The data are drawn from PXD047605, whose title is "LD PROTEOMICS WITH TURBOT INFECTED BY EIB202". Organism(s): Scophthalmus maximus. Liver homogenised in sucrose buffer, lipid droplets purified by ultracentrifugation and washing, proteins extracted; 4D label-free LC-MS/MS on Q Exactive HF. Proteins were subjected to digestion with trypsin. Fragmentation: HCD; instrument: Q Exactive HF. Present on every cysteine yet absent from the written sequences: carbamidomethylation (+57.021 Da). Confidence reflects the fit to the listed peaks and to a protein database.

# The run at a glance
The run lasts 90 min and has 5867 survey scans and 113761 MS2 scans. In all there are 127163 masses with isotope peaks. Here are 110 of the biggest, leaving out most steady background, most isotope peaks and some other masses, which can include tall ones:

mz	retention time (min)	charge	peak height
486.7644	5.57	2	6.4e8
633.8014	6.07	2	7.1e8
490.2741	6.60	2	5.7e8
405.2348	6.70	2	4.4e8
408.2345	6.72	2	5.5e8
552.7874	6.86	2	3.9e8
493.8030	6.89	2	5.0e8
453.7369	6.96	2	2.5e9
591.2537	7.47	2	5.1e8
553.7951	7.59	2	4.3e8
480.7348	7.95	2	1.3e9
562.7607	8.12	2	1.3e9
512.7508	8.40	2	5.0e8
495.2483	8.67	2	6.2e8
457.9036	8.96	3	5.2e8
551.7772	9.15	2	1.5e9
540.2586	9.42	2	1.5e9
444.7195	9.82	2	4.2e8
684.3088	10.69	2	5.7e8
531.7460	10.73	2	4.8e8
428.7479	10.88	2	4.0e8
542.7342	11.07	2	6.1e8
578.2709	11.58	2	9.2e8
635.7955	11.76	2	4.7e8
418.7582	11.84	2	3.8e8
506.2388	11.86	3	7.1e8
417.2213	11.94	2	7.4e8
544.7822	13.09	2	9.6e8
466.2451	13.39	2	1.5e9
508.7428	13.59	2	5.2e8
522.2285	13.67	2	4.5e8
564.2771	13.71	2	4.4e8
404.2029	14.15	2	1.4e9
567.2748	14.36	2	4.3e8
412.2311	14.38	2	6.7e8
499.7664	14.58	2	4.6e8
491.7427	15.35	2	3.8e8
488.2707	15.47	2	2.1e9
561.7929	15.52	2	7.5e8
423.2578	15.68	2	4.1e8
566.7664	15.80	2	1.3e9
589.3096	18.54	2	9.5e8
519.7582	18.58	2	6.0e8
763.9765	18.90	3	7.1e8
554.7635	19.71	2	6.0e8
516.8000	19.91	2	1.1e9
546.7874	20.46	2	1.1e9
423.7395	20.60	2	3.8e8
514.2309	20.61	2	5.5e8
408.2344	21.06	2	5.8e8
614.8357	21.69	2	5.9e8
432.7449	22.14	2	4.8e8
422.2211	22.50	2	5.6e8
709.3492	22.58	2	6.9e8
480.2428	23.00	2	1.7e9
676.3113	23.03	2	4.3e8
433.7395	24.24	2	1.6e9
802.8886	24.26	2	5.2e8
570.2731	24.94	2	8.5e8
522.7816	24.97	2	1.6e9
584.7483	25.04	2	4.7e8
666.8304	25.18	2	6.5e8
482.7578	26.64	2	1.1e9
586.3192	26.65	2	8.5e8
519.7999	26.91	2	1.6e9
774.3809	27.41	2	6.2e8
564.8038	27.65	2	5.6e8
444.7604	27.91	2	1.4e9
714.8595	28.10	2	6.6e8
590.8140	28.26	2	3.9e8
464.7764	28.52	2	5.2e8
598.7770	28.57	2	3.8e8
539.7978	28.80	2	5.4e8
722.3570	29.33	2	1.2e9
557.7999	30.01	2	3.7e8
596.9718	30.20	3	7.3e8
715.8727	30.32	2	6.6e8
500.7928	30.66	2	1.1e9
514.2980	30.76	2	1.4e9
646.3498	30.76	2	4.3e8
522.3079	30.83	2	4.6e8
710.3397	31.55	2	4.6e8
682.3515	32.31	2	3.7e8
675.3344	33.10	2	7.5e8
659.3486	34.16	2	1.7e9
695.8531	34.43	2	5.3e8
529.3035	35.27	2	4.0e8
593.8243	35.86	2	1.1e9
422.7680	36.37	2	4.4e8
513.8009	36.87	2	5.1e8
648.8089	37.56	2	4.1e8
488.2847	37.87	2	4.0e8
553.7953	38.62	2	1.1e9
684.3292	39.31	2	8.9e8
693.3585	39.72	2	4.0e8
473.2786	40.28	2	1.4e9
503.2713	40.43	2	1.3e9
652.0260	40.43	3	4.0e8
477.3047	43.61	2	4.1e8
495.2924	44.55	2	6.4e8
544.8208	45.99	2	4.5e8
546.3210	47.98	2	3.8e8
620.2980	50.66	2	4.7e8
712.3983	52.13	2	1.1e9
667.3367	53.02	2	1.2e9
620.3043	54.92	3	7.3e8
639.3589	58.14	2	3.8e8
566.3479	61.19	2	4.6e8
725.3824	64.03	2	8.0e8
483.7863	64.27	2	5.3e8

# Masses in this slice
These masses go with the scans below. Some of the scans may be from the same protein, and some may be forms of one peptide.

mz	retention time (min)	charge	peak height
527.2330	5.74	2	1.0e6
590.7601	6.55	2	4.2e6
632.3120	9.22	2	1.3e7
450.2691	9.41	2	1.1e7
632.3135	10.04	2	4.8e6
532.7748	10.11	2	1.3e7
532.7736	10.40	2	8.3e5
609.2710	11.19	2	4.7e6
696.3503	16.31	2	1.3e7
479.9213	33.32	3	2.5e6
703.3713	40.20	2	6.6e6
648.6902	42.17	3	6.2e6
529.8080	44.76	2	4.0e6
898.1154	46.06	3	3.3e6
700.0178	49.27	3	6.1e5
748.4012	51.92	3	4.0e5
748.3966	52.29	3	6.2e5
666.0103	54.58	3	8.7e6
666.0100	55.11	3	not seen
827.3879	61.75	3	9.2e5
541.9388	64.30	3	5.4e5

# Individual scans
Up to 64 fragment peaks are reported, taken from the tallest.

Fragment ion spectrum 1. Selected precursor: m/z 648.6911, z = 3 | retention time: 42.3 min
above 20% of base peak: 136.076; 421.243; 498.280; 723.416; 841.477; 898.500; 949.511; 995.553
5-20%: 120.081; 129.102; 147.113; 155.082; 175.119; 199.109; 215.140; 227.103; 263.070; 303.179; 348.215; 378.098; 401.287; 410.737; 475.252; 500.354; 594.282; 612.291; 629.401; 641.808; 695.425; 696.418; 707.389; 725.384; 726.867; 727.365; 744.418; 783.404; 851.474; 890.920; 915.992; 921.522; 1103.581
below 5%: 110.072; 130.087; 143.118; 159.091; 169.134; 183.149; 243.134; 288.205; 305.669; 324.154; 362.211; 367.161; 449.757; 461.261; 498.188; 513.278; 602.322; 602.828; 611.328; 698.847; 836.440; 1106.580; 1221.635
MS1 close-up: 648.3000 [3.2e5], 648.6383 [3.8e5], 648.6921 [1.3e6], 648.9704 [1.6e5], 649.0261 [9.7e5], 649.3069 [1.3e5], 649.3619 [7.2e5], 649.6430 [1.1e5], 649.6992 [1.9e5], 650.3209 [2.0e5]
Top hit: LENRPIPEPGPDEVLLR 99%
From: Sorbitol dehydrogenase (sord, A0A2U9BCI4)
Interpreted peaks: {"175.12": "y1", "288.21": "y2", "401.29": "y3", "500.35": "y4", "629.40": "y5", "744.42": "y6", "841.48": "y7", "421.24": "y7^2", "898.50": "y8", "449.76": "y8^2", "995.55": "y9", "498.28": "y9^2", "611.33": "y11^2", "851.47": "y15^2", "915.99": "y16^2", "243.13": "b2", "513.28": "b4", "305.67": "b5^2", "723.42": "b6", "362.21": "b6^2", "410.74": "b7^2", "949.51": "b8", "1103.58": "b10", "1106.58": "y10-H2O", "602.32": "y11-H2O^2", "707.39": "y13-H2O^2", "215.14": "a2", "695.43": "a6", "921.52": "a8", "155.08": "internal-PG", "199.11": "internal-PE-CO", "227.10": "internal-PE", "324.15": "internal-PEP", "367.16": "internal-PGPD", "602.83": "y11-H2O^2+i"}

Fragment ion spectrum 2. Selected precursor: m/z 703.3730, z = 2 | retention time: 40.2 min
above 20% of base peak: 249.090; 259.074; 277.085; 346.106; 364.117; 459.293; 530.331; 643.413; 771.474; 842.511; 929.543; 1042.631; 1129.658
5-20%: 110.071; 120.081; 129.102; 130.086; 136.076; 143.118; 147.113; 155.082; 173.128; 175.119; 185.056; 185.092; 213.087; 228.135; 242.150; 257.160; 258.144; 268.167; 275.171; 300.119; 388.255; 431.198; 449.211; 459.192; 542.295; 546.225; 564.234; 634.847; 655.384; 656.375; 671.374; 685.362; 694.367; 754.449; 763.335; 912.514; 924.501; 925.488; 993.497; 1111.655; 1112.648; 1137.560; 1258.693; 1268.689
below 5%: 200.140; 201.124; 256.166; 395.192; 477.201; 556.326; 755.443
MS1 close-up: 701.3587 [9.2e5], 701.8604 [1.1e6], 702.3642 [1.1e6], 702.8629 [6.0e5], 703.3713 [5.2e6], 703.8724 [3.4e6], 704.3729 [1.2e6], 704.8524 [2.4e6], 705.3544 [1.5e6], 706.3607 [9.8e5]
Top hit: M[+15.9949]ESLSAQLAALQK 99%
From: Lamin B1 (lmnb1, A0A8D3A4T1)
Interpreted peaks: {"147.11": "y1", "275.17": "y2", "388.26": "y3", "459.29": "y4", "530.33": "y5", "643.41": "y6", "771.47": "y7", "842.51": "y8", "929.54": "y9", "1042.63": "y10", "1129.66": "y11", "1258.69": "y12", "277.09": "b2", "364.12": "b3", "477.20": "b4", "564.23": "b5", "763.34": "b7", "129.10": "y1-H2O", "130.09": "y1-NH3", "257.16": "y2-H2O", "258.14": "y2-NH3", "754.45": "y7-NH3", "912.51": "y9-NH3", "1111.66": "y11-H2O", "556.33": "y11-H2O^2", "213.09": "b2-CH4SO", "259.07": "b2-H2O", "300.12": "b3-CH4SO", "346.11": "b3-H2O", "459.19": "b4-H2O", "546.23": "b5-H2O", "249.09": "a2", "671.37": "parent-CH4SO^2", "694.37": "parent-H2O^2", "173.13": "internal-SL-CO", "201.12": "internal-SL", "242.15": "internal-QL", "256.17": "internal-LAA"}

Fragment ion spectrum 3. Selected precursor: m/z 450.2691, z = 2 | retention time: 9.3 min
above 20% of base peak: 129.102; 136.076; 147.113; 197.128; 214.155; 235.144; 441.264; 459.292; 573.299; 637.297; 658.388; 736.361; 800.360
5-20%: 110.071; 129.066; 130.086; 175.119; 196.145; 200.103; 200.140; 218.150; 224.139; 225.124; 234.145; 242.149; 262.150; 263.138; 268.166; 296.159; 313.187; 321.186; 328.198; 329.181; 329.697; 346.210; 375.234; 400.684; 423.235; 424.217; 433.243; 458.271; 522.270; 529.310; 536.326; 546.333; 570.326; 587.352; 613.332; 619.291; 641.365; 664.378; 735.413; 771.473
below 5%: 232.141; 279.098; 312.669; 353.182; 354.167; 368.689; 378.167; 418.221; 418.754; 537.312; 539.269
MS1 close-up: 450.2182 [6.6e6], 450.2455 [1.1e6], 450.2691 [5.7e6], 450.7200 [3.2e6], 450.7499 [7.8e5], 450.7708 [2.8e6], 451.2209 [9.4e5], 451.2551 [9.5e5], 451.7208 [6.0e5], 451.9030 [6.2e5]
Top hit: QLAQIQAK 99%
From: Lamin B1 (lmnb1, A0A8D3A4T1)
Interpreted peaks: {"147.11": "y1", "218.15": "y2", "346.21": "y3", "459.29": "y4", "587.35": "y5", "658.39": "y6", "329.70": "y6^2", "771.47": "y7", "242.15": "b2", "313.19": "b3", "129.10": "y1-H2O", "130.09": "y1-NH3", "200.14": "y2-H2O", "328.20": "y3-H2O", "329.18": "y3-NH3", "570.33": "y5-NH3", "641.37": "y6-NH3", "321.19": "y6-NH3^2", "224.14": "b2-H2O", "225.12": "b2-NH3", "296.16": "b3-NH3", "423.24": "b4-H2O", "424.22": "b4-NH3", "664.38": "b6-H2O", "735.41": "b7-H2O", "214.16": "a2", "441.26": "parent-H2O^2"}
Likely interfering peptide: VYDM[+15.9949]LSR, charge 2, m/z 450.22; its peaks: y1 175.12, y2 262.15, b2 263.14, y3 375.23, b3 378.17, y4 522.27, y5 637.30, y6 800.36

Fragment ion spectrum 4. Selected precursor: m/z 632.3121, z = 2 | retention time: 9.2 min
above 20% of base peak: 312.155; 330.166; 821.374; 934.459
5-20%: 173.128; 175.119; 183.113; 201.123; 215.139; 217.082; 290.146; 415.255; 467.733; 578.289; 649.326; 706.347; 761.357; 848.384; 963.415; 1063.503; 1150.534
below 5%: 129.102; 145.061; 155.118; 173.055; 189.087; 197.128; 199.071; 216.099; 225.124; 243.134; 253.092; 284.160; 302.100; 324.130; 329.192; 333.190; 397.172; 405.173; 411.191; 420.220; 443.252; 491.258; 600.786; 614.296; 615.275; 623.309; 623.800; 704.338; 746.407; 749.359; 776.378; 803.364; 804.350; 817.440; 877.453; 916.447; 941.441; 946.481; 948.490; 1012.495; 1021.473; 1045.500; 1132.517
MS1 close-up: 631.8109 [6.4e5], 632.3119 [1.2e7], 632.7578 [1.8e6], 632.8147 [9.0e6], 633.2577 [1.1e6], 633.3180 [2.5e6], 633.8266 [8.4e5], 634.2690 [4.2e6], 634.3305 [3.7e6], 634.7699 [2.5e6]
Top hit: LSEIN[+0.9840]GASASSAR 99%
From: Lamin B1 (lmnb1, A0A8D3A4T1)
Interpreted peaks: {"175.12": "y1", "333.19": "y3", "420.22": "y4", "491.26": "y5", "578.29": "y6", "649.33": "y7", "706.35": "y8", "821.37": "y9", "411.19": "y9^2", "934.46": "y10", "467.73": "y10^2", "1063.50": "y11", "1150.53": "y12", "201.12": "b2", "330.17": "b3", "443.25": "b4", "803.36": "y9-H2O", "804.35": "y9-NH3", "916.45": "y10-H2O", "1045.50": "y11-H2O", "1132.52": "y12-H2O", "183.11": "b2-H2O", "312.16": "b3-H2O", "173.13": "a2", "415.26": "a4", "623.31": "parent-H2O^2", "623.80": "parent-NH3^2", "145.06": "internal-N[+0.9840]G-CO", "173.06": "internal-N[+0.9840]G", "189.09": "internal-SE-CO", "199.07": "internal-SE-H2O", "215.14": "internal-EI-CO", "216.10": "internal-GAS", "217.08": "internal-SE", "225.12": "internal-EI-H2O", "243.13": "internal-EI"}

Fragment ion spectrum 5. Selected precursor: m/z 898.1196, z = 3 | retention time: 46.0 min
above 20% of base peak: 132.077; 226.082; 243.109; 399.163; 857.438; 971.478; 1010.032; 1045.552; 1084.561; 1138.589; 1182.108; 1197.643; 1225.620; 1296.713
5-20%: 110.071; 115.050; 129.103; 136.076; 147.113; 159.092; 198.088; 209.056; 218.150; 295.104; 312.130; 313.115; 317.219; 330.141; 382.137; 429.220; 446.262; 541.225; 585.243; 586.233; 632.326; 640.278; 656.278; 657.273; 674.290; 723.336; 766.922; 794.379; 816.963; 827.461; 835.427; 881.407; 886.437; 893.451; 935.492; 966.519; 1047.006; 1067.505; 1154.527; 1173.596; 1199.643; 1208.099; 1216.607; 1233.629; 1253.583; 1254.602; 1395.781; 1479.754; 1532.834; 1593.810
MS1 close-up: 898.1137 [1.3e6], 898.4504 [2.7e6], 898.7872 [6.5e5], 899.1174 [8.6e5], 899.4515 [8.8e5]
Top hit: NQSSWASGQDVHVVLLNPQGEEVAK 99%
From: Lamin B1 (lmnb1, A0A8D3A4T1)
Interpreted peaks: {"147.11": "y1", "218.15": "y2", "317.22": "y3", "446.26": "y4", "632.33": "y6", "857.44": "y8", "429.22": "y8^2", "971.48": "y9", "1084.56": "y10", "1197.64": "y11", "1296.71": "y12", "1395.78": "y13", "1532.83": "y14", "766.92": "y14^2", "966.52": "y18^2", "1010.03": "y19^2", "1045.55": "y20^2", "1138.59": "y21^2", "1182.11": "y22^2", "1225.62": "y23^2", "243.11": "b2", "330.14": "b3", "674.29": "b6", "129.10": "y1-H2O", "1173.60": "y22-NH3^2", "1216.61": "y23-H2O^2", "226.08": "b2-NH3", "312.13": "b3-H2O", "313.12": "b3-NH3", "399.16": "b4-H2O", "585.24": "b5-H2O", "586.23": "b5-NH3", "656.28": "b6-H2O", "657.27": "b6-NH3", "640.28": "b12-H2O^2", "541.23": "internal-PQGEE", "110.07": "imm(H)", "159.09": "imm(W)"}

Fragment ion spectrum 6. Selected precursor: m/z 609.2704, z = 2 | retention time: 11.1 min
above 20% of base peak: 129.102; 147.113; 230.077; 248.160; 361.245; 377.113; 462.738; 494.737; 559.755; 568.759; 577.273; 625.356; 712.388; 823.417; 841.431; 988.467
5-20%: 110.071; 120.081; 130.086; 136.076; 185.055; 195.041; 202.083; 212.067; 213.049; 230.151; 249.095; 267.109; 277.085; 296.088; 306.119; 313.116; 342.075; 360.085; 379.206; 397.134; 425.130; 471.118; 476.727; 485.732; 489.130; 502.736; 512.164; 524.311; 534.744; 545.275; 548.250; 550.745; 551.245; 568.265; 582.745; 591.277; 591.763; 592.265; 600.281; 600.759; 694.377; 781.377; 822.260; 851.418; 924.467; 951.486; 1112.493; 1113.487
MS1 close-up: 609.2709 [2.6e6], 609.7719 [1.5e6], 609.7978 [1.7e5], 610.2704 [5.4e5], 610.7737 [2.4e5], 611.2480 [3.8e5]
Top hit: DNM[+15.9949]ESTYLTK 99%
From: Lamin B1 (lmnb1, A0A8D3A4T1)
Interpreted peaks: {"147.11": "y1", "248.16": "y2", "361.25": "y3", "524.31": "y4", "625.36": "y5", "712.39": "y6", "841.43": "y7", "988.47": "y8", "494.74": "y8^2", "230.08": "b2", "377.11": "b3", "129.10": "y1-H2O", "130.09": "y1-NH3", "230.15": "y2-H2O", "694.38": "y6-H2O", "823.42": "y7-H2O", "924.47": "y8-CH4SO", "462.74": "y8-CH4SO^2", "485.73": "y8-H2O^2", "212.07": "b2-H2O", "213.05": "b2-NH3", "313.12": "b3-CH4SO", "360.09": "b3-NH3", "489.13": "b4-NH3", "202.08": "a2", "577.27": "parent-CH4SO^2", "600.76": "parent-NH3^2", "277.09": "internal-M[+15.9949]E", "136.08": "imm(Y)"}

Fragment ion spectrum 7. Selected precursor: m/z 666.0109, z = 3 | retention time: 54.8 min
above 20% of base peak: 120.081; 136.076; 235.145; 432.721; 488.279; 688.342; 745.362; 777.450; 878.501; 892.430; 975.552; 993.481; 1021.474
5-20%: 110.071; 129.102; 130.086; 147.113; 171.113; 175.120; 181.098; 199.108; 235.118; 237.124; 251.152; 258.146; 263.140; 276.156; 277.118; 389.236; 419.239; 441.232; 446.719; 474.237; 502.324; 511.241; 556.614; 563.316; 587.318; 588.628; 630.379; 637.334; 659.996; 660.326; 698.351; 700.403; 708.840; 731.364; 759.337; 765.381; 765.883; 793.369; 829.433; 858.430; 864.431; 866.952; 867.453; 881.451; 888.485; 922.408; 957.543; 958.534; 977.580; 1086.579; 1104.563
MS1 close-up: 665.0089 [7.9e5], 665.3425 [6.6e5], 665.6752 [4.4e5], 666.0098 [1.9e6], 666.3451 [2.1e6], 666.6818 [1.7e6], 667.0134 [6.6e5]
Top hit: YVRPGN[+0.9840]GFEPTFQLLEK 95%
From: Glutathione peroxidase (gpx1b, A0A2U9BFT7)
Interpreted peaks: {"147.11": "y1", "276.16": "y2", "389.24": "y3", "502.32": "y4", "630.38": "y5", "777.45": "y6", "878.50": "y7", "975.55": "y8", "488.28": "y8^2", "867.45": "y15^2", "263.14": "b2", "419.24": "b3", "688.34": "b6", "745.36": "b7", "892.43": "b8", "446.72": "b8^2", "1021.47": "b9", "511.24": "b9^2", "129.10": "y1-H2O", "130.09": "y1-NH3", "258.15": "y2-H2O", "957.54": "y8-H2O", "958.53": "y8-NH3", "1086.58": "y9-H2O", "235.15": "a2", "864.43": "a8", "993.48": "a9", "171.11": "internal-PT-CO", "181.10": "internal-PT-H2O", "199.11": "internal-PT", "277.12": "internal-FE", "474.24": "internal-PTFQ", "587.32": "internal-PTFQL", "700.40": "internal-PTFQLL", "120.08": "imm(F)", "136.08": "imm(Y)"}

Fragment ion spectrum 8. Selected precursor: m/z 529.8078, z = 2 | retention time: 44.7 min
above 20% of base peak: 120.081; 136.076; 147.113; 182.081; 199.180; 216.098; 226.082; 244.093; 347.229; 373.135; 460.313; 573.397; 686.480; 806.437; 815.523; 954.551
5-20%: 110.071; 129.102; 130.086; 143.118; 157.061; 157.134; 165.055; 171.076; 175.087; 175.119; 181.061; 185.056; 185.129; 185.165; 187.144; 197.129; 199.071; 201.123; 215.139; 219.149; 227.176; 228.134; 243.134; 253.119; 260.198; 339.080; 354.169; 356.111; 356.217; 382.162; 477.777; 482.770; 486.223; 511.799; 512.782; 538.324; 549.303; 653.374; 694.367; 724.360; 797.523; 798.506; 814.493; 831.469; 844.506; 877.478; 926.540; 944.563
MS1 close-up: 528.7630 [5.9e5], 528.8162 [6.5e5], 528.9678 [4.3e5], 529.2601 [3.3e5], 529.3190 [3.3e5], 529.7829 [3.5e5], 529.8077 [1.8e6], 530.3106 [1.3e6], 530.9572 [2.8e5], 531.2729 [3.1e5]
Top hit: NEEILLSLK 99%
From: Glutathione peroxidase (gpx1b, A0A2U9BFT7)
Interpreted peaks: {"147.11": "y1", "260.20": "y2", "347.23": "y3", "460.31": "y4", "573.40": "y5", "686.48": "y6", "815.52": "y7", "944.56": "y8", "244.09": "b2", "373.14": "b3", "486.22": "b4", "129.10": "y1-H2O", "130.09": "y1-NH3", "226.08": "b2-H2O", "356.11": "b3-NH3", "216.10": "a2", "199.18": "internal-IL-CO", "201.12": "internal-LS", "215.14": "internal-EI-CO", "227.18": "internal-IL", "243.13": "internal-EI", "356.22": "internal-EIL"}

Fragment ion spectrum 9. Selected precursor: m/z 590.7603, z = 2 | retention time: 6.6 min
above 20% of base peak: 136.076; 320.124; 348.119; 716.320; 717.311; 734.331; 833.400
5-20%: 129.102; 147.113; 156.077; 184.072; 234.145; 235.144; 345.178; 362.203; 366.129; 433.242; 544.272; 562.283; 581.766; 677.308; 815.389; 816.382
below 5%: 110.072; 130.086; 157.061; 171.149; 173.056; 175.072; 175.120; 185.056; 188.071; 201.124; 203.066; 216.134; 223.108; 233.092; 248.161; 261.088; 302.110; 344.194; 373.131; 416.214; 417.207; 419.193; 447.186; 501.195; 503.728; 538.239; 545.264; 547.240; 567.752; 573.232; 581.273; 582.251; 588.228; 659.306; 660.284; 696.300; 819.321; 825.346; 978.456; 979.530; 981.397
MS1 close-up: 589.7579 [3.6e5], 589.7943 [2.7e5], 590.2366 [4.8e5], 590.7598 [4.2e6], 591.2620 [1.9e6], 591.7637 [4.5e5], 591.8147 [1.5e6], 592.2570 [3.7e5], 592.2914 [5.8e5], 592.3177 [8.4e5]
Top hit: unidentified

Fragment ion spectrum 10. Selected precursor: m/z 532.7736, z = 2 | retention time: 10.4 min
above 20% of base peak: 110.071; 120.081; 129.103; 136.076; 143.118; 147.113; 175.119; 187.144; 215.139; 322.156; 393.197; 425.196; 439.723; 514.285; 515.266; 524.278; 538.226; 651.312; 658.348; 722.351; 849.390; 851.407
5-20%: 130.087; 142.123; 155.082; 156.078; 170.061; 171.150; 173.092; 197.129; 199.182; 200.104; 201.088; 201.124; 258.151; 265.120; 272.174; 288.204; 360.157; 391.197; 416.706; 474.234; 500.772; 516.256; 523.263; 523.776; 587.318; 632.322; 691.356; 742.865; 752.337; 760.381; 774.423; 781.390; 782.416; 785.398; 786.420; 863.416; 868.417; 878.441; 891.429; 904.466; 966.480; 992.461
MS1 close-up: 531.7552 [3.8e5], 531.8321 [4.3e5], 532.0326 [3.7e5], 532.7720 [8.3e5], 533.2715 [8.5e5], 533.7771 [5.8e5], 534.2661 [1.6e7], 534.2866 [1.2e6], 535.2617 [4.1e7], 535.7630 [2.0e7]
Top hit: LTQALTDM[+15.9949]R 99%
From: Lamin B1 (lmnb1, A0A8D3A4T1)
Interpreted peaks: {"175.12": "y1", "322.16": "y2", "538.23": "y4", "651.31": "y5", "722.35": "y6", "215.14": "b2", "474.23": "y4-CH4SO", "587.32": "y5-CH4SO", "658.35": "y6-CH4SO", "416.71": "y7-H2O^2", "197.13": "b2-H2O", "187.14": "a2", "500.77": "parent-CH4SO^2"}

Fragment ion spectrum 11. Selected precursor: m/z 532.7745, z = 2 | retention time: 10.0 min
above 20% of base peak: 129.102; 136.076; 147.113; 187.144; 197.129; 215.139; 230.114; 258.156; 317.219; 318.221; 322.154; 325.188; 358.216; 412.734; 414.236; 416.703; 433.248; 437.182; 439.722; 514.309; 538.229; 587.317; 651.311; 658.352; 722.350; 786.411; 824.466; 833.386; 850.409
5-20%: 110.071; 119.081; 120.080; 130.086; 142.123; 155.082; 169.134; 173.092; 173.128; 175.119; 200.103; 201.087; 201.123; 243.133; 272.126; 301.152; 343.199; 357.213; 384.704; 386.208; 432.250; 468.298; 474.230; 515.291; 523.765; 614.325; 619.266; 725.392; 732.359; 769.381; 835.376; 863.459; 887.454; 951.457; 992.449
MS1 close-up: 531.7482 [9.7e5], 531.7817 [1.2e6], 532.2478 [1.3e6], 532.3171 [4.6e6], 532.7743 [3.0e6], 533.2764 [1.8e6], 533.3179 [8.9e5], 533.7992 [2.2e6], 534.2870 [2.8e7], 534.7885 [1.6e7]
The same precursor as scan 10 and at about the same time. The peaks in common include that scan's b2, y1, y2, y4, y5 and y6.
Top hit: LTQALTDM[+15.9949]R 99%
From: Lamin B1 (lmnb1, A0A8D3A4T1)
Interpreted peaks: {"175.12": "y1", "322.15": "y2", "437.18": "y3", "538.23": "y4", "651.31": "y5", "722.35": "y6", "850.41": "y7", "951.46": "y8", "215.14": "b2", "343.20": "b3", "414.24": "b4", "258.16": "y2-CH4SO", "474.23": "y4-CH4SO", "587.32": "y5-CH4SO", "658.35": "y6-CH4SO", "786.41": "y7-CH4SO", "833.39": "y7-NH3", "416.70": "y7-H2O^2", "887.45": "y8-CH4SO", "197.13": "b2-H2O", "325.19": "b3-H2O", "187.14": "a2", "523.77": "parent-H2O^2", "200.10": "internal-QA", "230.11": "internal-TQ", "301.15": "internal-TQA"}

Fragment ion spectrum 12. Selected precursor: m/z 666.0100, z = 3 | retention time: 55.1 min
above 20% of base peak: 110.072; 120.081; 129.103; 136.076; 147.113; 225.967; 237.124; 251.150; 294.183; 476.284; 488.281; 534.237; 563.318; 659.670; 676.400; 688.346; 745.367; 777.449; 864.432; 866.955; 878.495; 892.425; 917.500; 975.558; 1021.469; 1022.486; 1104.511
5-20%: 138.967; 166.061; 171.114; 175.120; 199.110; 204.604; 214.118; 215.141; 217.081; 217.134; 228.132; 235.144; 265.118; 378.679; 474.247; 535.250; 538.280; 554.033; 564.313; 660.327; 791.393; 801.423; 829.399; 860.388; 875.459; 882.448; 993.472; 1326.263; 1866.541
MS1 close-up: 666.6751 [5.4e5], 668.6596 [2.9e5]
Same precursor as scan 7 and at about the same time. Recurring here: scan 7's b7, b8, b9, y1, y6, y7, y8 and y8^2.
Top hit: YVRPGN[+0.9840]GFEPTFQLLEK 70% or other 30%
From: Glutathione peroxidase (gpx1b, A0A2U9BFT7), if the peptide is right
Interpreted peaks: {"147.11": "y1", "777.45": "y6", "878.50": "y7", "975.56": "y8", "488.28": "y8^2", "688.35": "b6", "745.37": "b7", "892.43": "b8", "1021.47": "b9", "129.10": "y1-H2O", "235.14": "a2", "864.43": "a8", "993.47": "a9", "660.33": "parent-NH3^3", "120.08": "imm(F)", "136.08": "imm(Y)"}

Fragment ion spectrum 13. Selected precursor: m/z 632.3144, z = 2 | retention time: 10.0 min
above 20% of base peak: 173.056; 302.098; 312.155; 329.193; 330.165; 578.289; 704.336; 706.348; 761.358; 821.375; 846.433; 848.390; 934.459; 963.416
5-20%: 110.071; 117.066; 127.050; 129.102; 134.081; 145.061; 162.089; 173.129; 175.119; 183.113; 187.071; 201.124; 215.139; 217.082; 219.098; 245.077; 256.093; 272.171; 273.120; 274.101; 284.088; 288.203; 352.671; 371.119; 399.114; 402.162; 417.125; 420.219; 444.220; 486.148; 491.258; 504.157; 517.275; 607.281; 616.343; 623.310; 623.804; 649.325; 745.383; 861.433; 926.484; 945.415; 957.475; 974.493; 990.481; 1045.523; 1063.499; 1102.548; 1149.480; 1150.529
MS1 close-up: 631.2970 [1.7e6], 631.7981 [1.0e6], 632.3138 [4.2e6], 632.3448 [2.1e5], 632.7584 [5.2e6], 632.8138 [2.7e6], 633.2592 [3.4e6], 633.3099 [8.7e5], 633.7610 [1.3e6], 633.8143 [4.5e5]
Same precursor as scan 4. The peaks in common include scan 4's y5, y6, y7, y8, y9, y10, y11 and y12.
Top hit: LSEIN[+0.9840]GASASSAR 99%
From: Lamin B1 (lmnb1, A0A8D3A4T1)
Interpreted peaks: {"175.12": "y1", "420.22": "y4", "491.26": "y5", "578.29": "y6", "649.33": "y7", "706.35": "y8", "821.38": "y9", "934.46": "y10", "1063.50": "y11", "1150.53": "y12", "201.12": "b2", "330.17": "b3", "183.11": "b2-H2O", "312.16": "b3-H2O", "173.13": "a2", "623.31": "parent-H2O^2", "623.80": "parent-NH3^2"}

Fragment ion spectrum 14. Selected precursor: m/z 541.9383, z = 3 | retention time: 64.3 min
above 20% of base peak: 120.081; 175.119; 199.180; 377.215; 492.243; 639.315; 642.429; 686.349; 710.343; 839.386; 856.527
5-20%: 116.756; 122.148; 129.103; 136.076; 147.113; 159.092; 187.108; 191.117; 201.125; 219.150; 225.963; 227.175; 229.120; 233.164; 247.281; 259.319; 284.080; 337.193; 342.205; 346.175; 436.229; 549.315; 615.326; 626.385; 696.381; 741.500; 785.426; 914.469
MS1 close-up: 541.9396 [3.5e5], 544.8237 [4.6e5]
Top hit: FPLEQAVEAFDTTR 99%
From: Sorbitol dehydrogenase (sord, A0A2U9BCI4)
Interpreted peaks: {"175.12": "y1", "377.22": "y3", "492.24": "y4", "639.32": "y5", "710.34": "y6", "839.39": "y7", "615.33": "b5", "686.35": "b6", "785.43": "b7", "914.47": "b8", "120.08": "imm(F)"}

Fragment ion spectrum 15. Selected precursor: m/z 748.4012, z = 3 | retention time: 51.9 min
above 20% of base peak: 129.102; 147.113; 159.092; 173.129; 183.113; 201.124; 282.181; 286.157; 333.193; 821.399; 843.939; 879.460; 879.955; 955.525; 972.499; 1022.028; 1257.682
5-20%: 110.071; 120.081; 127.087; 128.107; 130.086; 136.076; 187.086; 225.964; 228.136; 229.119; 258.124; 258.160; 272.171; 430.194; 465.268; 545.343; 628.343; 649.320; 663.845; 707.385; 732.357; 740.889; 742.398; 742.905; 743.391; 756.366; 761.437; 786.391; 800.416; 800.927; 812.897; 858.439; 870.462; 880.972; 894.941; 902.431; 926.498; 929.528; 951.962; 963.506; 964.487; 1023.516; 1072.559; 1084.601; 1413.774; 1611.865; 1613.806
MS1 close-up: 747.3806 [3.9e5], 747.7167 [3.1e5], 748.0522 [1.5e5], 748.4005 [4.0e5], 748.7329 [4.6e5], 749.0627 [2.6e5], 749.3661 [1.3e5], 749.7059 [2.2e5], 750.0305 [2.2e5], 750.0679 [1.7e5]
Top hit: VTVWASDAGVSSKPPTDLVWK 90%
From: Lamin B1 (lmnb1, A0A8D3A4T1)
Interpreted peaks: {"147.11": "y1", "333.19": "y2", "545.34": "y4", "955.53": "y8", "1257.68": "y11", "1413.77": "y13", "707.39": "y13^2", "742.91": "y14^2", "800.42": "y15^2", "843.94": "y16^2", "879.46": "y17^2", "972.50": "y18^2", "1022.03": "y19^2", "1072.56": "y20^2", "201.12": "b2", "129.10": "y1-H2O", "130.09": "y1-NH3", "870.46": "y17-H2O^2", "963.51": "y18-H2O^2", "183.11": "b2-H2O", "282.18": "b3-H2O", "173.13": "a2", "742.40": "parent-H2O^3", "228.14": "internal-AGV", "229.12": "internal-DL", "258.12": "internal-WA", "258.16": "internal-VW-CO", "286.16": "internal-VW", "159.09": "imm(W)", "879.96": "y17^2+i"}

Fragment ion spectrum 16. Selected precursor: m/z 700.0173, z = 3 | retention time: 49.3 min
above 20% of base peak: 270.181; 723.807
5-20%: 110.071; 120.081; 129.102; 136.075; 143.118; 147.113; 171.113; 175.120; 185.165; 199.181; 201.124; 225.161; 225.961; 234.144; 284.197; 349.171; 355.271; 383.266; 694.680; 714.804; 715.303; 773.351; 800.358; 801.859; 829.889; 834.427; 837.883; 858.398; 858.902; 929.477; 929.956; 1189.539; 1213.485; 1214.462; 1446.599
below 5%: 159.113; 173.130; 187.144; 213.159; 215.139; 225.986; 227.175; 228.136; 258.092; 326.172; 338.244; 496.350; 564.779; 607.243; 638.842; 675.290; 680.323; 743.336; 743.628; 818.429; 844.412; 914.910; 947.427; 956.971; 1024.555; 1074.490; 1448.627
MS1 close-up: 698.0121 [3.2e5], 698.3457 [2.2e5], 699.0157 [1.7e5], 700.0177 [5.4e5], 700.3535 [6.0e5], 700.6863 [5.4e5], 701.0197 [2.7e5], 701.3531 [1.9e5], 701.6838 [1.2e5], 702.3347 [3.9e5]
Top hit: GLVILGVPCNQFGHQEN[+0.9840]SK 98%
From: Glutathione peroxidase (gpx1b, A0A2U9BFT7)
Interpreted peaks: {"147.11": "y1", "234.14": "y2", "349.17": "y3", "743.34": "y6", "800.36": "y7", "947.43": "y8", "1189.54": "y10", "675.29": "y11^2", "1446.60": "y12", "723.81": "y12^2", "773.35": "y13^2", "801.86": "y14^2", "858.40": "y15^2", "171.11": "b2", "270.18": "b3", "383.27": "b4", "496.35": "b5", "129.10": "y1-H2O", "714.80": "y12-H2O^2", "715.30": "y12-NH3^2", "143.12": "a2", "355.27": "a4", "185.17": "internal-LV-CO", "199.18": "internal-IL-CO", "213.16": "internal-LV", "227.18": "internal-IL", "258.09": "internal-PC", "284.20": "internal-ILG", "110.07": "imm(H)", "120.08": "imm(F)", "858.90": "y15^2+i"}

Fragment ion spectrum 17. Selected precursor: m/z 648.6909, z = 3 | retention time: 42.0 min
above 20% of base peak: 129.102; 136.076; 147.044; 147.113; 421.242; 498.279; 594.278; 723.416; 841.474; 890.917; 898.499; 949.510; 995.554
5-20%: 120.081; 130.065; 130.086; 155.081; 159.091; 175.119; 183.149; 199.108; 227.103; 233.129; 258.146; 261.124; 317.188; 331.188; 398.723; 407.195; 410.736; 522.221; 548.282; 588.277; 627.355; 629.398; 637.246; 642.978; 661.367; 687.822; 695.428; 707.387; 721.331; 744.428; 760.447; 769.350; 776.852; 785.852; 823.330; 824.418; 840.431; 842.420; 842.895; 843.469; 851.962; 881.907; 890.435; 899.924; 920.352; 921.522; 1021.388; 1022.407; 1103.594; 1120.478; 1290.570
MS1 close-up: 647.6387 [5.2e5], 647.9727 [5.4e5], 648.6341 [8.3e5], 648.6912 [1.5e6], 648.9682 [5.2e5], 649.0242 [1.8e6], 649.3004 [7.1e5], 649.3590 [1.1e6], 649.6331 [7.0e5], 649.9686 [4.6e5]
The same precursor as scan 1 and at about the same time. The peaks in common include that scan's y1, y5, y6, y7, y7^2, y8, y9 and y9^2.
Top hit: LENRPIPEPGPDEVLLR 99%
From: Sorbitol dehydrogenase (sord, A0A2U9BCI4)
Interpreted peaks: {"175.12": "y1", "629.40": "y5", "744.43": "y6", "841.47": "y7", "421.24": "y7^2", "898.50": "y8", "995.55": "y9", "498.28": "y9^2", "723.42": "b6", "410.74": "b7^2", "949.51": "b8", "1103.59": "b10", "707.39": "y13-H2O^2"}

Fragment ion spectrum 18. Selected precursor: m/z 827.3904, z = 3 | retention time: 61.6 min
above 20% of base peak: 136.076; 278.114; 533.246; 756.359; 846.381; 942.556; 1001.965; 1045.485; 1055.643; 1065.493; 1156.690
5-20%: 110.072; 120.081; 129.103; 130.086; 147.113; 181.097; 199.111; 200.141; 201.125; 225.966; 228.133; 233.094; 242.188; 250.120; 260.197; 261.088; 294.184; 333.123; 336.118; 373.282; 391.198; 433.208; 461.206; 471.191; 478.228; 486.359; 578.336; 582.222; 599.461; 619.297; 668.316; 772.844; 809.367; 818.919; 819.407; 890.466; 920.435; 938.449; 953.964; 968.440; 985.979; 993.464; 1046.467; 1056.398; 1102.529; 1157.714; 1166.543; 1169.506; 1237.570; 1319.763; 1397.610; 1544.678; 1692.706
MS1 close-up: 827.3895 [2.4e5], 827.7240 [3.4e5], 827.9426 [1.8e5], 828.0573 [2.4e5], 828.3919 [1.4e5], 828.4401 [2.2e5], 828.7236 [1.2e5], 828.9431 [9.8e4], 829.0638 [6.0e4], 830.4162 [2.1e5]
Top hit: YNLSPTIFFCATPPDHGNLCR 99%
From: Sorbitol dehydrogenase (sord, A0A2U9BCI4)
Interpreted peaks: {"619.30": "y5", "756.36": "y6", "968.44": "y8", "1065.49": "y9", "533.25": "y9^2", "1166.54": "y10", "1237.57": "y11", "1397.61": "y12", "1544.68": "y13", "772.84": "y13^2", "846.38": "y14^2", "1001.97": "y17^2", "1045.49": "y18^2", "278.11": "b2", "391.20": "b3", "478.23": "b4", "993.46": "y17-NH3^2", "261.09": "b2-NH3", "461.21": "b4-NH3", "250.12": "a2", "200.14": "internal-NL-CO", "201.13": "internal-LS", "228.13": "internal-NL", "333.12": "internal-CAT", "110.07": "imm(H)", "120.08": "imm(F)", "136.08": "imm(Y)"}

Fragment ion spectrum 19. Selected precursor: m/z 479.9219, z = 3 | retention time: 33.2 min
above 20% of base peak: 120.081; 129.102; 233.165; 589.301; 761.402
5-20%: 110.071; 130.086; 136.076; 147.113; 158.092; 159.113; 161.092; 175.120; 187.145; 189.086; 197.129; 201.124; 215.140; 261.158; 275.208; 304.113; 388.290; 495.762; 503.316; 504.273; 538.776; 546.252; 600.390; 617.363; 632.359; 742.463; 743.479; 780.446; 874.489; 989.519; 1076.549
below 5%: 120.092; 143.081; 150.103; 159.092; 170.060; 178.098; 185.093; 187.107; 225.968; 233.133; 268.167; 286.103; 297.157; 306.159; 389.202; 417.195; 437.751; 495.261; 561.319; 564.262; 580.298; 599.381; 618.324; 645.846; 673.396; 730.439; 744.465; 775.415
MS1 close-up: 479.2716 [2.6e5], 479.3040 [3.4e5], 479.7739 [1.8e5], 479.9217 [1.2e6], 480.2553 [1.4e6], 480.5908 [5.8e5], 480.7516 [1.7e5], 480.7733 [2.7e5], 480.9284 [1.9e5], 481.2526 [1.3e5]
Top hit: FLTSDIEEDIKK 99%
From: Glutathione peroxidase (gpx1b, A0A2U9BFT7)
Interpreted peaks: {"147.11": "y1", "275.21": "y2", "388.29": "y3", "503.32": "y4", "632.36": "y5", "761.40": "y6", "874.49": "y7", "437.75": "y7^2", "989.52": "y8", "495.26": "y8^2", "1076.55": "y9", "538.78": "y9^2", "589.30": "y10^2", "645.85": "y11^2", "261.16": "b2", "564.26": "b5", "129.10": "y1-H2O", "130.09": "y1-NH3", "580.30": "y10-H2O^2", "546.25": "b5-H2O", "233.17": "a2", "161.09": "internal-TS-CO", "187.15": "internal-LT-CO", "189.09": "internal-TS", "197.13": "internal-LT-H2O", "215.14": "internal-LT", "286.10": "internal-TSD-H2O", "304.11": "internal-TSD", "417.20": "internal-LTSD", "120.08": "imm(F)", "495.76": "y8^2+i"}

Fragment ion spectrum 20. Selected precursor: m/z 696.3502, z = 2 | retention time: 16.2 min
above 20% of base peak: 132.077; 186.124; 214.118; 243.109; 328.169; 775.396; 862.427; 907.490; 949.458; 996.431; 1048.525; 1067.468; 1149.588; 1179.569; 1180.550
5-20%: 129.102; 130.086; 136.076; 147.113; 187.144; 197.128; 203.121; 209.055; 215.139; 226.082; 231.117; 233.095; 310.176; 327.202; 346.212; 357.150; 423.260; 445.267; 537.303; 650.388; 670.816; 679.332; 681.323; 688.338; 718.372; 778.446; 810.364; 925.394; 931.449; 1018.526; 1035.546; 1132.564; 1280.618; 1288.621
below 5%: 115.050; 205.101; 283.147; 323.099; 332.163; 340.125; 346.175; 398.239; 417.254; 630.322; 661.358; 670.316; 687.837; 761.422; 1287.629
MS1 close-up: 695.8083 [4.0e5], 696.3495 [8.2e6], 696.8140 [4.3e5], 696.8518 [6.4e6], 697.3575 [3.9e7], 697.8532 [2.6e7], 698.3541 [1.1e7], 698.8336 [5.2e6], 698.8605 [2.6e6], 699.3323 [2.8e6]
Top hit: NQNQEQINLYK 99%
From: Lamin B1 (lmnb1, A0A8D3A4T1)
Interpreted peaks: {"147.11": "y1", "310.18": "y2", "423.26": "y3", "537.30": "y4", "650.39": "y5", "778.45": "y6", "907.49": "y7", "1035.55": "y8", "1149.59": "y9", "243.11": "b2", "357.15": "b3", "129.10": "y1-H2O", "130.09": "y1-NH3", "761.42": "y6-NH3", "1018.53": "y8-NH3", "1132.56": "y9-NH3", "630.32": "y10-H2O^2", "226.08": "b2-NH3", "340.13": "b3-NH3", "687.84": "parent-NH3^2", "136.08": "imm(Y)", "688.34": "parent-NH3^2+i"}

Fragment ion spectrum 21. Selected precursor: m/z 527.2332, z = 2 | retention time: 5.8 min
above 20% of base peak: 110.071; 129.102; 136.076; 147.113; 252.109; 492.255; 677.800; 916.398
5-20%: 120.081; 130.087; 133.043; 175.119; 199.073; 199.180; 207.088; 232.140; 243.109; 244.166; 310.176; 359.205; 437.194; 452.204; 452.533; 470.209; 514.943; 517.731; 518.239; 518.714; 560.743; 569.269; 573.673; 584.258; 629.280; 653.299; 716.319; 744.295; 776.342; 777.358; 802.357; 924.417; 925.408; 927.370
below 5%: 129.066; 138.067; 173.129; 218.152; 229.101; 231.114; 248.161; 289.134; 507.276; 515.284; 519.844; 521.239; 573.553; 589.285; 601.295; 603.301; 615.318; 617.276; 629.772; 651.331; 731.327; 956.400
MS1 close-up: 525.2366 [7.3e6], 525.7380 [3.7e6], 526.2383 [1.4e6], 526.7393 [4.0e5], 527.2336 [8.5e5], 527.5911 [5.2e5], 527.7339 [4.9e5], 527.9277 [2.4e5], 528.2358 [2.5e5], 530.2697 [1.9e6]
Top hit: HNANFCYK 99%
From: Sorbitol dehydrogenase (sord, A0A2U9BCI4)
Interpreted peaks: {"147.11": "y1", "310.18": "y2", "470.21": "y3", "617.28": "y4", "731.33": "y5", "802.36": "y6", "916.40": "y7", "252.11": "b2", "437.19": "b4", "584.26": "b5", "744.30": "b6", "129.10": "y1-H2O", "130.09": "y1-NH3", "518.71": "parent-NH3^2", "110.07": "imm(H)", "120.08": "imm(F)", "133.04": "imm(C(cam))", "136.08": "imm(Y)"}

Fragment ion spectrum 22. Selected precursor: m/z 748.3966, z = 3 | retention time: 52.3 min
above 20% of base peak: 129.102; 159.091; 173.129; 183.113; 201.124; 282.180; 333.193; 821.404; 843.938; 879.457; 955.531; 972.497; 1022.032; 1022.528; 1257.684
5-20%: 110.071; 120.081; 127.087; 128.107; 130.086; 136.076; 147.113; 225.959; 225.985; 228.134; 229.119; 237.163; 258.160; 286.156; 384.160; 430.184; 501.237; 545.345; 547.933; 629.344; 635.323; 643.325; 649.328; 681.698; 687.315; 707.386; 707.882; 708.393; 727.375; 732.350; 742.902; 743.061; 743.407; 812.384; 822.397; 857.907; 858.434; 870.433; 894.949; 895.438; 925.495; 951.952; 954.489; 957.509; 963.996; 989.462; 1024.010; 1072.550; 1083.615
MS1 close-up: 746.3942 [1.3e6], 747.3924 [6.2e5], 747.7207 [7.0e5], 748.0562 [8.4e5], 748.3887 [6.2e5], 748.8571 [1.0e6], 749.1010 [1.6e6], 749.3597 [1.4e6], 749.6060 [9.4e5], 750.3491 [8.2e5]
The same precursor as scan 15 and at about the same time. Shared peaks include that scan's y11, y13^2, y14^2, y16^2, y17^2, y18^2, y19^2 and y20^2.
Top hit: VTVWASDAGVSSKPPTDLVWK 99%
From: Lamin B1 (lmnb1, A0A8D3A4T1)
Interpreted peaks: {"147.11": "y1", "333.19": "y2", "545.35": "y4", "955.53": "y8", "1083.62": "y9", "1257.68": "y11", "629.34": "y11^2", "707.39": "y13^2", "742.90": "y14^2", "843.94": "y16^2", "879.46": "y17^2", "972.50": "y18^2", "1022.03": "y19^2", "1072.55": "y20^2", "201.12": "b2", "129.10": "y1-H2O", "130.09": "y1-NH3", "743.41": "y6-H2O", "964.00": "y18-NH3^2", "183.11": "b2-H2O", "282.18": "b3-H2O", "812.38": "b8-H2O", "173.13": "a2", "228.13": "internal-AGV", "229.12": "internal-DL", "258.16": "internal-VW-CO", "286.16": "internal-VW", "159.09": "imm(W)", "707.88": "y13^2+i", "1022.53": "y19^2+i"}

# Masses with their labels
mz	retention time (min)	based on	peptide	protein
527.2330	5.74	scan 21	HNANFCYK	sord
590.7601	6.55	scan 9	not assigned	-
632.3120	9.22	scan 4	LSEIN[+0.9840]GASASSAR	lmnb1
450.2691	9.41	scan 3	QLAQIQAK	lmnb1
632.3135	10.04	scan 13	LSEIN[+0.9840]GASASSAR	lmnb1
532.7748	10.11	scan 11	LTQALTDM[+15.9949]R	lmnb1
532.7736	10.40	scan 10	LTQALTDM[+15.9949]R	lmnb1
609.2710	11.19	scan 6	DNM[+15.9949]ESTYLTK	lmnb1
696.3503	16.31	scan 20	NQNQEQINLYK	lmnb1
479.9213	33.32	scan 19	FLTSDIEEDIKK	gpx1b
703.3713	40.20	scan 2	M[+15.9949]ESLSAQLAALQK	lmnb1
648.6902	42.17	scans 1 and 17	LENRPIPEPGPDEVLLR	sord
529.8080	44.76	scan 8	NEEILLSLK	gpx1b
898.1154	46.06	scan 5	NQSSWASGQDVHVVLLNPQGEEVAK	lmnb1
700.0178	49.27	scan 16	GLVILGVPCNQFGHQEN[+0.9840]SK	gpx1b
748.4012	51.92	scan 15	VTVWASDAGVSSKPPTDLVWK	lmnb1
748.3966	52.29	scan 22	VTVWASDAGVSSKPPTDLVWK	lmnb1
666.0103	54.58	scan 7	YVRPGN[+0.9840]GFEPTFQLLEK	gpx1b
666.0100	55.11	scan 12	YVRPGN[+0.9840]GFEPTFQLLEK (uncertain)	gpx1b, if the peptide is right
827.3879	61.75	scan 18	YNLSPTIFFCATPPDHGNLCR	sord
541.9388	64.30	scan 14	FPLEQAVEAFDTTR	sord

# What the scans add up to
- Scans 1, 14, 17, 18 and 21: 4 peptides of Sorbitol dehydrogenase (sord, A0A2U9BCI4). These scans cover residues 18-34, 107-127, 131-138 and 323-336 of its 354 residues.
- Scans 2, 3, 4, 5, 6, 10, 11, 13, 15, 20 and 22: 8 peptides of Lamin B1 (lmnb1, A0A8D3A4T1). These scans cover residues 264-293, 300-312, 322-334, 367-374 and 519-564 of its 638 residues.
- Scans 7, 8, 16 and 19: 4 peptides of Glutathione peroxidase (gpx1b, A0A2U9BFT7). These scans cover residues 12-56 and 125-136 of its 142 residues. Scan 12 may belong here too.